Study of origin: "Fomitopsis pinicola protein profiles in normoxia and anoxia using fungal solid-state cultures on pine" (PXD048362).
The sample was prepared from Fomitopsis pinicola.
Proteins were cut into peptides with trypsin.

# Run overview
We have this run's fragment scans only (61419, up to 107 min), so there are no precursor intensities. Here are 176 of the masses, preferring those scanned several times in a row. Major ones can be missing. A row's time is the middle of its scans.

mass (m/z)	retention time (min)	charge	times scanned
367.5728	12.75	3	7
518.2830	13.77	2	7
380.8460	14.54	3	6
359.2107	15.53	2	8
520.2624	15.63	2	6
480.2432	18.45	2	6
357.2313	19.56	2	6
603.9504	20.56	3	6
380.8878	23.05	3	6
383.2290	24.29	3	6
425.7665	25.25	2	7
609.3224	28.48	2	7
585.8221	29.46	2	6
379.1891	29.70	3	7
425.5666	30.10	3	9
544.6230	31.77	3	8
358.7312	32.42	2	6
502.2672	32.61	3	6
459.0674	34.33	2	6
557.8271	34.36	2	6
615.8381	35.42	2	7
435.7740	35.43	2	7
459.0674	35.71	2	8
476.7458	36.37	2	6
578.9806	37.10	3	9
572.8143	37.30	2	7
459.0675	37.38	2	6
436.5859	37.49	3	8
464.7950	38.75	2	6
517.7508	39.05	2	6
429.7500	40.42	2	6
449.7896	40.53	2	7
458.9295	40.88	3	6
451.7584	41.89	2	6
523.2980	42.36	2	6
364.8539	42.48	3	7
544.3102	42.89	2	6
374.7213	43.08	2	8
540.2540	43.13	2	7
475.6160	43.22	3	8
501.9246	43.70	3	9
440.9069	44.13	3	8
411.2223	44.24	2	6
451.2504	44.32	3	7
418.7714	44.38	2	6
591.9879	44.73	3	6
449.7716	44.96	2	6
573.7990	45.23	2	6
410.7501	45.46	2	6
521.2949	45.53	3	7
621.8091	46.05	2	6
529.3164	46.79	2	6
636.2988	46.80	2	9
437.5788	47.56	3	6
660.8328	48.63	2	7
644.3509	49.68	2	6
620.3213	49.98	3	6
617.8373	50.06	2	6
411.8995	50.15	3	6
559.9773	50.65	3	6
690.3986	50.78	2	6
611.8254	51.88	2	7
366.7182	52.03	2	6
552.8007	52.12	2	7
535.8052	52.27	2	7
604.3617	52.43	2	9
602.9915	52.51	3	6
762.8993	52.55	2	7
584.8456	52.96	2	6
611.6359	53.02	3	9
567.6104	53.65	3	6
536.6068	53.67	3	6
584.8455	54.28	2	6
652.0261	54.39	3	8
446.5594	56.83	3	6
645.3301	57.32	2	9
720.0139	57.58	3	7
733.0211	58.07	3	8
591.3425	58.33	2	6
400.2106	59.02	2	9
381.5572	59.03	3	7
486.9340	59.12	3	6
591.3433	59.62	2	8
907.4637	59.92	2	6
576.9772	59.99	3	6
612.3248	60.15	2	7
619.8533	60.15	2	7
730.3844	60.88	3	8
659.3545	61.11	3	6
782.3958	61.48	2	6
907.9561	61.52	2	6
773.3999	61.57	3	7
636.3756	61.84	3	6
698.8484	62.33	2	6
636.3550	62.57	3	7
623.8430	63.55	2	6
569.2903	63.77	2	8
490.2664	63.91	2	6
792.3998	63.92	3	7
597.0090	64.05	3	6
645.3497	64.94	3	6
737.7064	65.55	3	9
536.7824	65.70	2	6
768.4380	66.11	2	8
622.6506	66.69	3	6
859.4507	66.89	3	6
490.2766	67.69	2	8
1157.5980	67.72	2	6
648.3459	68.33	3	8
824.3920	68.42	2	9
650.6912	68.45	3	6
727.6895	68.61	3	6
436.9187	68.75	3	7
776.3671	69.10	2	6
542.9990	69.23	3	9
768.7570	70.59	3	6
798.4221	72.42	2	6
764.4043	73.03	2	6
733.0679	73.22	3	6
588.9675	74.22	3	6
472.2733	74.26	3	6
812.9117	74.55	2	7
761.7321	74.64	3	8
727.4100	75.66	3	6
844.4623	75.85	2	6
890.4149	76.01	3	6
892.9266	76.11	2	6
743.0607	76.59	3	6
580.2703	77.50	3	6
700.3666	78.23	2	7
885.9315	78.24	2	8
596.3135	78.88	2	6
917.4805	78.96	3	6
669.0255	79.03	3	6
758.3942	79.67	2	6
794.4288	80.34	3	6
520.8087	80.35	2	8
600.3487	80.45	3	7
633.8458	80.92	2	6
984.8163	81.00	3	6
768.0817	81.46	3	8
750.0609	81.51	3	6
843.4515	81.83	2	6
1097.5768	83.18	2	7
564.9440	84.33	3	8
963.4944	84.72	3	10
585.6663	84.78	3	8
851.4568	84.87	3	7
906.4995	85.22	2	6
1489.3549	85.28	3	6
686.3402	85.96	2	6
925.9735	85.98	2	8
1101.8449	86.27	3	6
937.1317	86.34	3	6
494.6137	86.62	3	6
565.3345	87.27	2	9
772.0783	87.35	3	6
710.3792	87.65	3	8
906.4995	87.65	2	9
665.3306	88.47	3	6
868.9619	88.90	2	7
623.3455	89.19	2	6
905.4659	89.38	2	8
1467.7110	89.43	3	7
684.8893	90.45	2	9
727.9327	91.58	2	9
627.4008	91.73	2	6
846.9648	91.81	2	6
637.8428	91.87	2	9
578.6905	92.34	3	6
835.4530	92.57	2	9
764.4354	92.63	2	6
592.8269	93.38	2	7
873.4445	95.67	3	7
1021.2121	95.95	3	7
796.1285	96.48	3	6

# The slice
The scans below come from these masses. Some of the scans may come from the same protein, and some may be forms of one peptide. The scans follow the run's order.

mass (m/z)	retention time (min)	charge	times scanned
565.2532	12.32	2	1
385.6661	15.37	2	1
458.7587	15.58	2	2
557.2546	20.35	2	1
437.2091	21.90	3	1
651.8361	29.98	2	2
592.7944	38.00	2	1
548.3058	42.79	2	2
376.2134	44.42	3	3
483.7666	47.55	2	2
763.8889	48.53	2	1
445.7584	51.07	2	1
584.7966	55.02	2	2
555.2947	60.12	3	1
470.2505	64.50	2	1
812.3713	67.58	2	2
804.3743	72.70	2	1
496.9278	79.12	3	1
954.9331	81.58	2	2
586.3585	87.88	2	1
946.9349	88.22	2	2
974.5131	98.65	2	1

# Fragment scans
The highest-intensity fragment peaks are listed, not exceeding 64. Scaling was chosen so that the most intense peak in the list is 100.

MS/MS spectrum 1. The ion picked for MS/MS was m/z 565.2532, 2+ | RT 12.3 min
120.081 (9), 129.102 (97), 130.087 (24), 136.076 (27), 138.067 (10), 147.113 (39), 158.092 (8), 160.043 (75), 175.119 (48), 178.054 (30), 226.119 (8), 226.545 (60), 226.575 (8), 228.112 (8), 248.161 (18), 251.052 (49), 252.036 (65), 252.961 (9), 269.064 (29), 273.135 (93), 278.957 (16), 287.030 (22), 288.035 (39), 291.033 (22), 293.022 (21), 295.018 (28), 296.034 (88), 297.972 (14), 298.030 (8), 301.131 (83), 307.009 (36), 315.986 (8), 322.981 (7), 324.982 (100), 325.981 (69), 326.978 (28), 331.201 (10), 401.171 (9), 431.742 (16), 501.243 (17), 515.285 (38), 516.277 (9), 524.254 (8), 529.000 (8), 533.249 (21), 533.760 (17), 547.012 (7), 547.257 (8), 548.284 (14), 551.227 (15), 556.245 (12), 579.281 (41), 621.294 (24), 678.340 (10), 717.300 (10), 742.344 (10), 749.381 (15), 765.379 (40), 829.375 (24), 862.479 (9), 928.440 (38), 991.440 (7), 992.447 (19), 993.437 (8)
Plausible peptides:
1) HYSYPSM[Oxidation]TK, 99%
Assigned peaks:
y1-H2O	129.102
a2	273.135
b2	301.131
y5	579.281
y7-CH4SO	765.379
y1	147.113
y8-CH4SO	928.440
y5-CH4SO	515.285
Imm-Y	136.076
y7	829.375
y1-NH3	130.087
y8	992.447
y2	248.161
b4	551.227
prec-H2O(2+)	556.245
b6-H2O	717.300
y6	742.344
y3-CH4SO	331.201

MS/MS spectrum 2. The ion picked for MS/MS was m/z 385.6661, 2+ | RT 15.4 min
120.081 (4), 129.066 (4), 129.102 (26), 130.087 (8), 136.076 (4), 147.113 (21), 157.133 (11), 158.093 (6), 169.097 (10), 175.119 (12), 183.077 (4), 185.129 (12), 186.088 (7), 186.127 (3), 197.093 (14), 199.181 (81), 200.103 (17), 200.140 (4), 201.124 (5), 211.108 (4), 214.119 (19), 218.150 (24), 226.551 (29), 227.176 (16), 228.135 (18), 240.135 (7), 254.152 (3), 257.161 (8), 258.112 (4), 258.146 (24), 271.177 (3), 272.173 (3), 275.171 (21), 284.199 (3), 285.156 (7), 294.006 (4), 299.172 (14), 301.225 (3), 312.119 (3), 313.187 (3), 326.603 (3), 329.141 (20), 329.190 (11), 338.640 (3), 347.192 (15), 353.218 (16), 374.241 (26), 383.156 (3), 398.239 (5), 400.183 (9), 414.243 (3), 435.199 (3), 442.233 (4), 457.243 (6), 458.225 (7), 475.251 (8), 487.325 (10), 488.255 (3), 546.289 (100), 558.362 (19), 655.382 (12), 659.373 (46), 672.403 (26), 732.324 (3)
Plausible peptides: unassigned
A peptide near this m/z would explain some peaks: VNAIVQK, 2+, precursor 386.24. Ions: y1 147.113, b2 214.119, y2 275.171, b3 285.156, y3 374.241, b4 398.239, y4 487.325, y5 558.362, y6 672.403

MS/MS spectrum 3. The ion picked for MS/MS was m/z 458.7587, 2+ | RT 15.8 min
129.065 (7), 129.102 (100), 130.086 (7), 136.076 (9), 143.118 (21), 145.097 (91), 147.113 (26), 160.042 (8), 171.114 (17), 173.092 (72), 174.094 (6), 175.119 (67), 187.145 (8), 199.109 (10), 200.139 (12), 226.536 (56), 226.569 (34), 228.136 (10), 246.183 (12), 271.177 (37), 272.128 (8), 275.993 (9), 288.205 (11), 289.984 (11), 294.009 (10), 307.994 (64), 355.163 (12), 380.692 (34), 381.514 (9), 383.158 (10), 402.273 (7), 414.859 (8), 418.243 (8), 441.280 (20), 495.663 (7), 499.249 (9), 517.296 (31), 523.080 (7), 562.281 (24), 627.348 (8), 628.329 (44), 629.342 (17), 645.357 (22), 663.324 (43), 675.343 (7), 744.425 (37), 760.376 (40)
Plausible peptides:
1) LGTQDVGVK, 99%
Assigned peaks:
y1-H2O	129.102
y6-NH3	628.329
y5	517.296
y1	147.113
y6	645.357
a2	143.118
b2	171.114
y2	246.183
y6-H2O	627.348
y1-NH3	130.086
y4	402.273

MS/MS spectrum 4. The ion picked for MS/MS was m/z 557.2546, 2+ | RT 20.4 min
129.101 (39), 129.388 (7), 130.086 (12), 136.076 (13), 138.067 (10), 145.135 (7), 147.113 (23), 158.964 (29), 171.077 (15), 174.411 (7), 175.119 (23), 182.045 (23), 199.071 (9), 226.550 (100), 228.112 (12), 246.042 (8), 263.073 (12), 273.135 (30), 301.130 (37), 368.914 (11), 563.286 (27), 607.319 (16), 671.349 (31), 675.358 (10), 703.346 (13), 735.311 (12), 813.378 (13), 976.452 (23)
Against scan 1, this peptide measures about 16.00 Da lighter. Shared peaks include scan 1's b2 and y1. Moved by the same mass: that scan's y5 to 563.286, y7 to 813.378, y8 to 976.452.
Plausible peptides:
1) HYSYPSMTK, 99%
Assigned peaks:
y1-H2O	129.101
b2	301.130
a2	273.135
y5	563.286
y8	976.452
y1	147.113
Imm-Y	136.076
y7	813.378
y1-NH3	130.086
b6	735.311

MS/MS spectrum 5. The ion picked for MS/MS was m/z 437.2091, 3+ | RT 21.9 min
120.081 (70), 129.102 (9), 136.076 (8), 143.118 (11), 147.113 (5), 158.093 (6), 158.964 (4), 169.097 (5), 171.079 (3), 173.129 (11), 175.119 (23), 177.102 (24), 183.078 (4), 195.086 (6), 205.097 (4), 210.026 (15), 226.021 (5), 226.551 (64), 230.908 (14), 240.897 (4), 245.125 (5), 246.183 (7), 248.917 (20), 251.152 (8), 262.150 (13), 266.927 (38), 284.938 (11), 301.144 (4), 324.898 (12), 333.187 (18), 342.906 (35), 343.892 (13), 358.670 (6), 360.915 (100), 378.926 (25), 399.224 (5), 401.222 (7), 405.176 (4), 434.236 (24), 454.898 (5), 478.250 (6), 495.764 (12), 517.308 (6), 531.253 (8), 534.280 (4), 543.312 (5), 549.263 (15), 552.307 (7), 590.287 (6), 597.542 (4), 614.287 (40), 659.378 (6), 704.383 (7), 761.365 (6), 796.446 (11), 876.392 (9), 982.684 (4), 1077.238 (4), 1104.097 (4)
Plausible peptides:
1) GIRDGDFDTASR, 99%
Assigned peaks:
Imm-F	120.081
b6	614.287
y4	434.236
y1	175.119
y3	333.187
y5	549.263
y2	262.150
a2	143.118
b8	876.392
y5-H2O	531.253
b7	761.365
y1-NH3	158.093
y2-NH3	245.125

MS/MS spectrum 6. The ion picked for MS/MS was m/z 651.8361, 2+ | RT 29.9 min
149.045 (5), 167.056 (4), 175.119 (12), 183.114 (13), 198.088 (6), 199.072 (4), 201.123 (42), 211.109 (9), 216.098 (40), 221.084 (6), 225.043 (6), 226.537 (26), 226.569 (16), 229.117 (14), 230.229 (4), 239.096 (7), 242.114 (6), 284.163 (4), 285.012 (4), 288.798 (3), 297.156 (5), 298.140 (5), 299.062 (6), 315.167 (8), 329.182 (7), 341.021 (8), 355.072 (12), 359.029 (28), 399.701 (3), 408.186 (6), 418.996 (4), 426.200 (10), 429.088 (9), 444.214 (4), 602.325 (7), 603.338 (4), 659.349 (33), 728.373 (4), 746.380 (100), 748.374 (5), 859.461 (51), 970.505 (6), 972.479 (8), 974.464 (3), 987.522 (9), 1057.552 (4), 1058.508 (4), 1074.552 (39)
Plausible peptides:
1) EVSQLSGGELQR, 99%
Assigned peaks:
y7	746.380
y8	859.461
a2	201.123
int SQ	216.098
y10	1074.552
y6	659.349
b2	229.117
y1	175.119
b4-H2O	426.200
b2-H2O	211.109
y9	987.522
int VSQ	315.167
y5	602.325
int SQL	329.182
int SQ-H2O	198.088
y9-NH3	970.505
b3-H2O	298.140
int VSQ-H2O	297.156
y7-H2O	728.373

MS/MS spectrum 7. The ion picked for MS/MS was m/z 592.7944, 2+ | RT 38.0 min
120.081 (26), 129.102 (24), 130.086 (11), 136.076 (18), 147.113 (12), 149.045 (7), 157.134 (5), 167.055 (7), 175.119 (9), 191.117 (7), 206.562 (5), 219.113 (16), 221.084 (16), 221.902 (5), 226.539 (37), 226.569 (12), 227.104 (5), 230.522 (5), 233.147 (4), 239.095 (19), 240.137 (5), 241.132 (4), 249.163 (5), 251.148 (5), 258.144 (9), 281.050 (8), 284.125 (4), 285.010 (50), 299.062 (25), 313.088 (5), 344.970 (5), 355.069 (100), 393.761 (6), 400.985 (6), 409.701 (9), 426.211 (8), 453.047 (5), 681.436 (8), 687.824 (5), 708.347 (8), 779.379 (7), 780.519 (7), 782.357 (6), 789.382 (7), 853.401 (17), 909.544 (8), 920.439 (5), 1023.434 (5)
Plausible peptides:
1) FAIAM[Oxidation]SC[Carbamidomethyl]IQK, 90%
Assigned peaks:
Imm-F	120.081
y1-H2O	129.102
y7	853.401
b2	219.113
y1	147.113
y1-NH3	130.086
y2-NH3	258.144
a2	191.117
y6	782.357

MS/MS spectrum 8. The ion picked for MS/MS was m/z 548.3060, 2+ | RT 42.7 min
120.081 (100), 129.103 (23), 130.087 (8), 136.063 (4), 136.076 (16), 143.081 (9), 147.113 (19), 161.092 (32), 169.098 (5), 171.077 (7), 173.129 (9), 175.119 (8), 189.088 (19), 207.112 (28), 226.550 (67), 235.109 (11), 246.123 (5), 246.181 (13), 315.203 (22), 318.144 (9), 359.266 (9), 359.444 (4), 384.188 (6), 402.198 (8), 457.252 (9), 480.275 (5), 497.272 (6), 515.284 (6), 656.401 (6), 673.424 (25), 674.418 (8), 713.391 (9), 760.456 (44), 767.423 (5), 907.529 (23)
Plausible peptides:
1) TSFSGGSIIVK, 99%
Assigned peaks:
Imm-F	120.081
y8	760.456
a2	161.092
int SF-CO	207.112
y7	673.424
y9	907.529
y1-H2O	129.103
y1	147.113
b2	189.088
y2	246.181
int SF	235.109
b3-H2O	318.144
y3	359.266
y1-NH3	130.087
b2-H2O	171.077
y7-NH3	656.401

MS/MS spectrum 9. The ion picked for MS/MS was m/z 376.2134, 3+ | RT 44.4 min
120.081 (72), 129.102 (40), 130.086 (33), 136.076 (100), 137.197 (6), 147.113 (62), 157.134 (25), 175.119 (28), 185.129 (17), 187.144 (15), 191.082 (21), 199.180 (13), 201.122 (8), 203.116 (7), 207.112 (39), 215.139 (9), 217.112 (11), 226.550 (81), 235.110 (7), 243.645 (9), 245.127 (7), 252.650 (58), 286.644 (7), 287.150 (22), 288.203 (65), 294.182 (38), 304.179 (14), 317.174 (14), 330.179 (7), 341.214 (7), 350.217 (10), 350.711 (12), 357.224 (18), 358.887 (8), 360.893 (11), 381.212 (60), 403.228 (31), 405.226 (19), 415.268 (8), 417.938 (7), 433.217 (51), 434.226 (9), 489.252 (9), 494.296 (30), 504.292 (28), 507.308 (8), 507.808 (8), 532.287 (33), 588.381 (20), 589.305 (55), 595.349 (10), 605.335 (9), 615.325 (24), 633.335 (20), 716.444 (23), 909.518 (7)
Plausible peptides:
1) FREVTLSFK, 99%
Assigned peaks:
Imm-F	120.081
y1	147.113
y3	381.212
b3	433.217
y1-H2O	129.102
y2	294.182
b4	532.287
y1-NH3	130.086
y7-H2O(2+)	403.228
y4	494.296
a4	504.292
b5-H2O	615.325
b2-NH3	287.150
b5	633.335
a3	405.226
b2	304.179
b5(2+)	317.174
b3(2+)	217.112
y5	595.349

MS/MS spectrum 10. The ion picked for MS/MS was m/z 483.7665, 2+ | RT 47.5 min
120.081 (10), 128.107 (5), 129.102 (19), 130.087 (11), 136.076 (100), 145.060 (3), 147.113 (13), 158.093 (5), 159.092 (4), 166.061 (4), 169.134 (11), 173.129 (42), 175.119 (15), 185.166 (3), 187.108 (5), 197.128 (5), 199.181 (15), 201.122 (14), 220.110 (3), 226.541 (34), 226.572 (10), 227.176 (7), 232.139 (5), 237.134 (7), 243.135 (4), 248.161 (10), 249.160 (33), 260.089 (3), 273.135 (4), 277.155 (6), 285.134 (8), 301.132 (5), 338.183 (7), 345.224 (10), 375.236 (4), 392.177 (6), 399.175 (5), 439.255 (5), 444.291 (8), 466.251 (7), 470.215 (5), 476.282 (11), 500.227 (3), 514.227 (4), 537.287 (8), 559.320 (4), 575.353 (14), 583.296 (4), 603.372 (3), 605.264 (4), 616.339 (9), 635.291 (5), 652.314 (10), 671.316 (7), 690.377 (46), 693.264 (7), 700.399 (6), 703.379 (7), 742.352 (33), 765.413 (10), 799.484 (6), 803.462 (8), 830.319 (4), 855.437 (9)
Plausible peptides:
1) YLDVTLSR, 99%
Assigned peaks:
Imm-Y	136.076
y6	690.377
a2	249.160
y1	175.119
y5	575.353
y4	476.282
y7	803.462
b2	277.155
y1-NH3	158.093
y3	375.236
Likely also present: FHNALYSGDVLGR, 3+, precursor 483.58. Ions: y2 232.139, b2 285.134, y3 345.224, b3 399.175, y4 444.291, b4 470.215, y5 559.320, b5 583.296, y6 616.339

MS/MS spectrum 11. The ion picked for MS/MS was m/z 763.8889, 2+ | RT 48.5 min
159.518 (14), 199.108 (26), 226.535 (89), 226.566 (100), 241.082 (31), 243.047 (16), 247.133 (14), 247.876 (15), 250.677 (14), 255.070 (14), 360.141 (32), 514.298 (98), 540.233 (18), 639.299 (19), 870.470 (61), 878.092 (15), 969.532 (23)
Plausible peptides:
1) [Acetyl]-SETPTVGEAVPAAQK, 90%
Assigned peaks:
y5	514.298
y9	870.470
b3	360.141
b2-H2O	241.082
int TP	199.108
y10	969.532
b6-H2O	639.299
b5-H2O	540.233

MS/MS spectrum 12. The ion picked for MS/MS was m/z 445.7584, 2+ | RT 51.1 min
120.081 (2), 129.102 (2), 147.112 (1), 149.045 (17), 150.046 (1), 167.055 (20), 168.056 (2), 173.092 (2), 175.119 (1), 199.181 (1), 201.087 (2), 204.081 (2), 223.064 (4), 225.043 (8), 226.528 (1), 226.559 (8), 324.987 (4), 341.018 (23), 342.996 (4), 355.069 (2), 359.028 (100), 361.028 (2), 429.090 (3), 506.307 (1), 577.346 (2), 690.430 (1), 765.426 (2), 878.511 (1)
Plausible peptides:
1) AELAFIAR, 90%
Assigned peaks:
Imm-F	120.081
y5	577.346
a2	173.092
b2	201.087
y1	175.119
y4	506.307
y6	690.430

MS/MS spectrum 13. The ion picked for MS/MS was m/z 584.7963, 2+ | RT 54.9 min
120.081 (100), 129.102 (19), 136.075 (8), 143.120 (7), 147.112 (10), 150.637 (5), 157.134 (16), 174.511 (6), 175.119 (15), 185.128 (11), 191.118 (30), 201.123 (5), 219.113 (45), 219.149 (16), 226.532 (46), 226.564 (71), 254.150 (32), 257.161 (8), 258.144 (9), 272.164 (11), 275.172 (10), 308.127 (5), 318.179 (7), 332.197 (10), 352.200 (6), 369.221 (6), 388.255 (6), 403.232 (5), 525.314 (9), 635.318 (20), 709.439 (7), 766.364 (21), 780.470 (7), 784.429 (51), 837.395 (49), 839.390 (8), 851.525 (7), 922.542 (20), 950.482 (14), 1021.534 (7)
Relative to scan 7, this peptide measures about 16.00 Da lighter. Recurring here: scan 7's b2 and y1. Shifted by that mass: that scan's y6 to 766.364, y7 to 837.395.
Plausible peptides:
1) FAIAMSC[Carbamidomethyl]IQK, 99%
Assigned peaks:
Imm-F	120.081
y7	837.395
b2	219.113
a2	191.118
y6	766.364
y5	635.318
y1-H2O	129.102
int AI-CO	157.134
y8	950.482
int AI	185.128
y1	147.112
y2	275.172
b3	332.197
y2-NH3	258.144
y2-H2O	257.161
y9	1021.534
y3	388.255
b4	403.232
Likely also present: FVAAAAIGVPPR, 2+, precursor 584.85. Ions: y1 175.119, b3 318.179, y3 369.221, y5 525.314, y7 709.439, y8 780.470, y10 922.542

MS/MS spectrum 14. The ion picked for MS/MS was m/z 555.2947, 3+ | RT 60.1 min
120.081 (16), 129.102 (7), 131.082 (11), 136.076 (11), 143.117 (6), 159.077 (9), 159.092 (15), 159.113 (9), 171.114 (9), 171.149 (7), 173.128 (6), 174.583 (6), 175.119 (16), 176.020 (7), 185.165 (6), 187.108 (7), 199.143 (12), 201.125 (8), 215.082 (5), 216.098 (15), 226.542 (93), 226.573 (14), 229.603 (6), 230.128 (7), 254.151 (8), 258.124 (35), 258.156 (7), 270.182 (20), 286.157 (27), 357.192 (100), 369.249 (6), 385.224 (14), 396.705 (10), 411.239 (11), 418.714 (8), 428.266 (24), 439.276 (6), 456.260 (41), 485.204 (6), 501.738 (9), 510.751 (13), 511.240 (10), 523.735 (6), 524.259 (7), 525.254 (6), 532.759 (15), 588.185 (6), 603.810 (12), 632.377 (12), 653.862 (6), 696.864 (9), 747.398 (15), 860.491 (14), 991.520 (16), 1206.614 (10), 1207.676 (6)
Plausible peptides:
1) GTLSVSQMLDSKLER, 99%
Assigned peaks:
y1	175.119
y8	991.520
y6	747.398
y7	860.491
y10(2+)	603.810
y5	632.377
a2	131.082
y10	1206.614
y12(2+)	696.864
b2	159.077
b3-H2O	254.151

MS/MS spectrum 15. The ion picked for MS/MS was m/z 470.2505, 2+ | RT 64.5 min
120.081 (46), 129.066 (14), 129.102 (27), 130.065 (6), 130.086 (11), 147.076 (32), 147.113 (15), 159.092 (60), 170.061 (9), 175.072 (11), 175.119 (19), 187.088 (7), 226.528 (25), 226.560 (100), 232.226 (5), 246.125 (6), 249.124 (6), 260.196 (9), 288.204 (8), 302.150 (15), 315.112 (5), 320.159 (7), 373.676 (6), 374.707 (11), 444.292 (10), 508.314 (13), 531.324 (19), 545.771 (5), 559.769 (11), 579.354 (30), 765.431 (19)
Plausible peptides:
1) SSWATFLK, 99%
Assigned peaks:
Imm-W	159.092
Imm-F	120.081
a2	147.076
y5	579.354
y1-H2O	129.102
y6	765.431
int ATF-H2O	302.150
y1	147.113
y4	508.314
b2	175.072
y6-NH3(2+)	374.707
y1-NH3	130.086
y2	260.196
int ATF	320.159
int TF	249.124

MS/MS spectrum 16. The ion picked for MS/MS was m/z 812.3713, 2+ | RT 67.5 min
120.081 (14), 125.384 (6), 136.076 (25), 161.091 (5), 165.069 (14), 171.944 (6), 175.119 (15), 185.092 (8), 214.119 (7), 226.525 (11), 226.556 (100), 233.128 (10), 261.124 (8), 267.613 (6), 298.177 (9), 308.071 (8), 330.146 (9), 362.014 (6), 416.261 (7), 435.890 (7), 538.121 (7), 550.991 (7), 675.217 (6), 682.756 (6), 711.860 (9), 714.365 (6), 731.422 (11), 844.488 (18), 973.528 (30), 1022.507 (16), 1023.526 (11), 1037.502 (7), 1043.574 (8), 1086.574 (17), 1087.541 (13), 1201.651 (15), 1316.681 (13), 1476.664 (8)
Plausible peptides:
1) M[Oxidation]C[Carbamidomethyl]DDLELNEVLTR, 99%
Assigned peaks:
y8	973.528
y7	844.488
y10	1201.651
y1	175.119
y11	1316.681
b2	308.071
b4	538.121
y6-NH3	714.365

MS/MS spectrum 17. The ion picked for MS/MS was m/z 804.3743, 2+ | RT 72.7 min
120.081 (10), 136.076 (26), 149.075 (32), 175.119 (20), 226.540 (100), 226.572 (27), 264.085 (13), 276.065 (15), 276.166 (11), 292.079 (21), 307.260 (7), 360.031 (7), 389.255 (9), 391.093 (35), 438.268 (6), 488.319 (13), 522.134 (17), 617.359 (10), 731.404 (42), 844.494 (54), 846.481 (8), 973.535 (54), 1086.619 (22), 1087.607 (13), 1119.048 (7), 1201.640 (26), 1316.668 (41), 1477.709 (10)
Relative to scan 16, the neutral mass is about 15.99 Da lighter. The peaks in common include that scan's y1, y7, y8, y10 and y11. Moved by the same mass: scan 16's b2 to 292.079, b4 to 522.134.
Plausible peptides:
1) MC[Carbamidomethyl]DDLELNEVLTR, 99%
Assigned peaks:
y7	844.494
y8	973.535
y6	731.404
y11	1316.668
int C[Carbamidomethyl]DD	391.093
y10	1201.640
y9	1086.619
b2	292.079
y1	175.119
b4	522.134
int C[Carbamidomethyl]D	276.065
y4	488.319
a2	264.085
y2	276.166
y5	617.359
y3	389.255

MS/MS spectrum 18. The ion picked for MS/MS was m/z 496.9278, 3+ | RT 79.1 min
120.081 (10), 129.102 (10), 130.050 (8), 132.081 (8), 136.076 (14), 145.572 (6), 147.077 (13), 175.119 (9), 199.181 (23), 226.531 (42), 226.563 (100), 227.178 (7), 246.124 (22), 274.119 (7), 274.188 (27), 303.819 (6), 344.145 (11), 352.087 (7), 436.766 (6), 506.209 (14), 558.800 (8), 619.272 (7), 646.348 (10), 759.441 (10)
Plausible peptides:
1) SWVEDLLEKDVR, 99%
Assigned peaks:
y2	274.188
a2	246.124
int VED	344.145
y5	646.348
y6	759.441
y1	175.119
y9(2+)	558.800
b2	274.119
y7(2+)	436.766

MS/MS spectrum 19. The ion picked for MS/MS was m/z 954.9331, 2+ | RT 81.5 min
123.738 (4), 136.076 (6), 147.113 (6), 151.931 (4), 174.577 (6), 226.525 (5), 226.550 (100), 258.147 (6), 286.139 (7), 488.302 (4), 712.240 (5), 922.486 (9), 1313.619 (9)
Plausible peptides:
1) ADVYM[Oxidation]FDEPSSYLDIK, 90%
Assigned peaks:
y8	922.486
y11	1313.619
b3	286.139
Imm-Y	136.076
a3	258.147
y1	147.113
y4	488.302

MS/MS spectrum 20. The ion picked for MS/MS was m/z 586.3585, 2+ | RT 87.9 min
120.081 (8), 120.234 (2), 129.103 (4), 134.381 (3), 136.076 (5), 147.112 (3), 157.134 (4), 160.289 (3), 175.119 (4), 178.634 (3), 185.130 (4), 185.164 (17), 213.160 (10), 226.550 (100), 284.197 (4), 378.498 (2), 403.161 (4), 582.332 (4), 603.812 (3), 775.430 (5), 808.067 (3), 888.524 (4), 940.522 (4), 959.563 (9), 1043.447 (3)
Plausible peptides:
1) VLALTWDIIK, 90%
Assigned peaks:
a2	185.164
b2	213.160
y8	959.563
y6	775.430
b3	284.197
y7	888.524
int TWD	403.161
y1-H2O	129.103
y1	147.112

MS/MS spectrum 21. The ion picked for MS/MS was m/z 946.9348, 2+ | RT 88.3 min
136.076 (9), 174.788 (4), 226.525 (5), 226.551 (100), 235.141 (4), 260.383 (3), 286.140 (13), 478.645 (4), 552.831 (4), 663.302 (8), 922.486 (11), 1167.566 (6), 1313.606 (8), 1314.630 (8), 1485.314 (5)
Against scan 19, this peptide measures about 16.00 Da lighter. The peaks in common include that scan's b3, y8 and y11.
Plausible peptides:
1) ADVYMFDEPSSYLDIK, 60%
Assigned peaks:
b3	286.140
y8	922.486
Imm-Y	136.076
y11	1313.606
int PSSYLD	663.302

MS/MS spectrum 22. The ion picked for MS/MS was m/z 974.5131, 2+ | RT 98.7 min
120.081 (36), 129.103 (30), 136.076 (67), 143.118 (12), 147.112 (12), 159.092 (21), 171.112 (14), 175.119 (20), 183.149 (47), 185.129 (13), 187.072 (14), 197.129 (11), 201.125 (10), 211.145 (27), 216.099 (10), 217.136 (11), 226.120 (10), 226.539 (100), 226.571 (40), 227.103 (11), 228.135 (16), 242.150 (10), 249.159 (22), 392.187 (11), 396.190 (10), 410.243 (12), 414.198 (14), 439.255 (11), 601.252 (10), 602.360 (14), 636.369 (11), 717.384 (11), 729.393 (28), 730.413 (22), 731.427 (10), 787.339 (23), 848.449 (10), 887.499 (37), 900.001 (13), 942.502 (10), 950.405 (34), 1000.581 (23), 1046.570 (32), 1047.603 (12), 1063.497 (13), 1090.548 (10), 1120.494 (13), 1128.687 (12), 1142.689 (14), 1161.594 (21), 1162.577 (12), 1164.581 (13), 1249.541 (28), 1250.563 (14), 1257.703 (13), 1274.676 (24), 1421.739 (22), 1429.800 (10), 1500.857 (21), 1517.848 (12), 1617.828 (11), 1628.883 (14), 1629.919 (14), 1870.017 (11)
Plausible peptides:
1) EGINIFLDGFIPTENLR, 99%
Assigned peaks:
Imm-F	120.081
y9	1046.570
y6	729.393
y11	1274.676
y12	1421.739
y10	1161.594
y1	175.119
b4	414.198
b2	187.072
b4-H2O	396.190

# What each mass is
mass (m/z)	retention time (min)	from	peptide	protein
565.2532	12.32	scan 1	HYSYPSM[Oxidation]TK	ABC transporter domain-containing protein (S8FIS7)
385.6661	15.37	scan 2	unknown	-
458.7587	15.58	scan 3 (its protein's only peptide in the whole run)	LGTQDVGVK	Kinase-like protein (A0A165S1D2) (rests on one peptide)
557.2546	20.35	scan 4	HYSYPSMTK	ABC transporter domain-containing protein (S8FIS7)
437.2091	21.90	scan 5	GIRDGDFDTASR	Oxysterol-binding protein (S8DM82)
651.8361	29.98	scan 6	EVSQLSGGELQR	ABC transporter domain-containing protein (S8FIS7)
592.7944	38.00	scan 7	FAIAM[Oxidation]SC[Carbamidomethyl]IQK	ABC transporter domain-containing protein (S8FIS7)
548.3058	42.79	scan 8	TSFSGGSIIVK	Oxysterol-binding protein (S8DM82)
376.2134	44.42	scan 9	FREVTLSFK	ABC transporter domain-containing protein (S8FIS7)
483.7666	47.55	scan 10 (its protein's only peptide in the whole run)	YLDVTLSR	CTP synthase (A0A165R8R4) (rests on one peptide)
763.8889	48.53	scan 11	[Acetyl]-SETPTVGEAVPAAQK	Oxysterol-binding protein (S8DM82)
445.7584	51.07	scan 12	AELAFIAR	Protein farnesyltransferase/geranylgeranyltransferase type-1 subunit alpha (S8FV12)
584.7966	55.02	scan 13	FAIAMSC[Carbamidomethyl]IQK	ABC transporter domain-containing protein (S8FIS7)
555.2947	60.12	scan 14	GTLSVSQMLDSKLER	ABC transporter domain-containing protein (S8FIS7)
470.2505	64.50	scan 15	SSWATFLK	Oxysterol-binding protein (S8DM82)
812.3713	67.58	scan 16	M[Oxidation]C[Carbamidomethyl]DDLELNEVLTR	ABC transporter domain-containing protein (S8FIS7)
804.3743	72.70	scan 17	MC[Carbamidomethyl]DDLELNEVLTR	ABC transporter domain-containing protein (S8FIS7)
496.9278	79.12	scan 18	SWVEDLLEKDVR	Protein farnesyltransferase/geranylgeranyltransferase type-1 subunit alpha (S8FV12)
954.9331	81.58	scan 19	ADVYM[Oxidation]FDEPSSYLDIK	ABC transporter domain-containing protein (S8FIS7)
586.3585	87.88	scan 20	VLALTWDIIK	Protein farnesyltransferase/geranylgeranyltransferase type-1 subunit alpha (S8FV12)
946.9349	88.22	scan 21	ADVYMFDEPSSYLDIK (uncertain)	ABC transporter domain-containing protein (S8FIS7), if the peptide is right
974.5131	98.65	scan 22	EGINIFLDGFIPTENLR	ABC transporter domain-containing protein (S8FIS7)

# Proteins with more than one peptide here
- Scans 1, 4, 6, 7, 9, 13, 14, 16, 17, 19 and 22: 8 peptides of ABC transporter domain-containing protein (FOMPIDRAFT_59048, S8FIS7, Fomitopsis schrenkii). These scans cover residues 37-51, 57-107, 164-189 and 204-212 of its 346 residues. Scan 21 may belong here too.
- Scans 5, 8, 11 and 15: 4 peptides of Oxysterol-binding protein (FOMPIDRAFT_1026138, S8DM82, Fomitopsis schrenkii). These scans cover residues 2-24, 160-170 and 307-318 of its 381 residues.
- Scans 12, 18 and 20: 3 peptides of Protein farnesyltransferase/geranylgeranyltransferase type-1 subunit alpha (FOMPIDRAFT_1029409, S8FV12, Fomitopsis schrenkii). These scans cover residues 61-70, 132-139 and 175-186 of its 340 residues.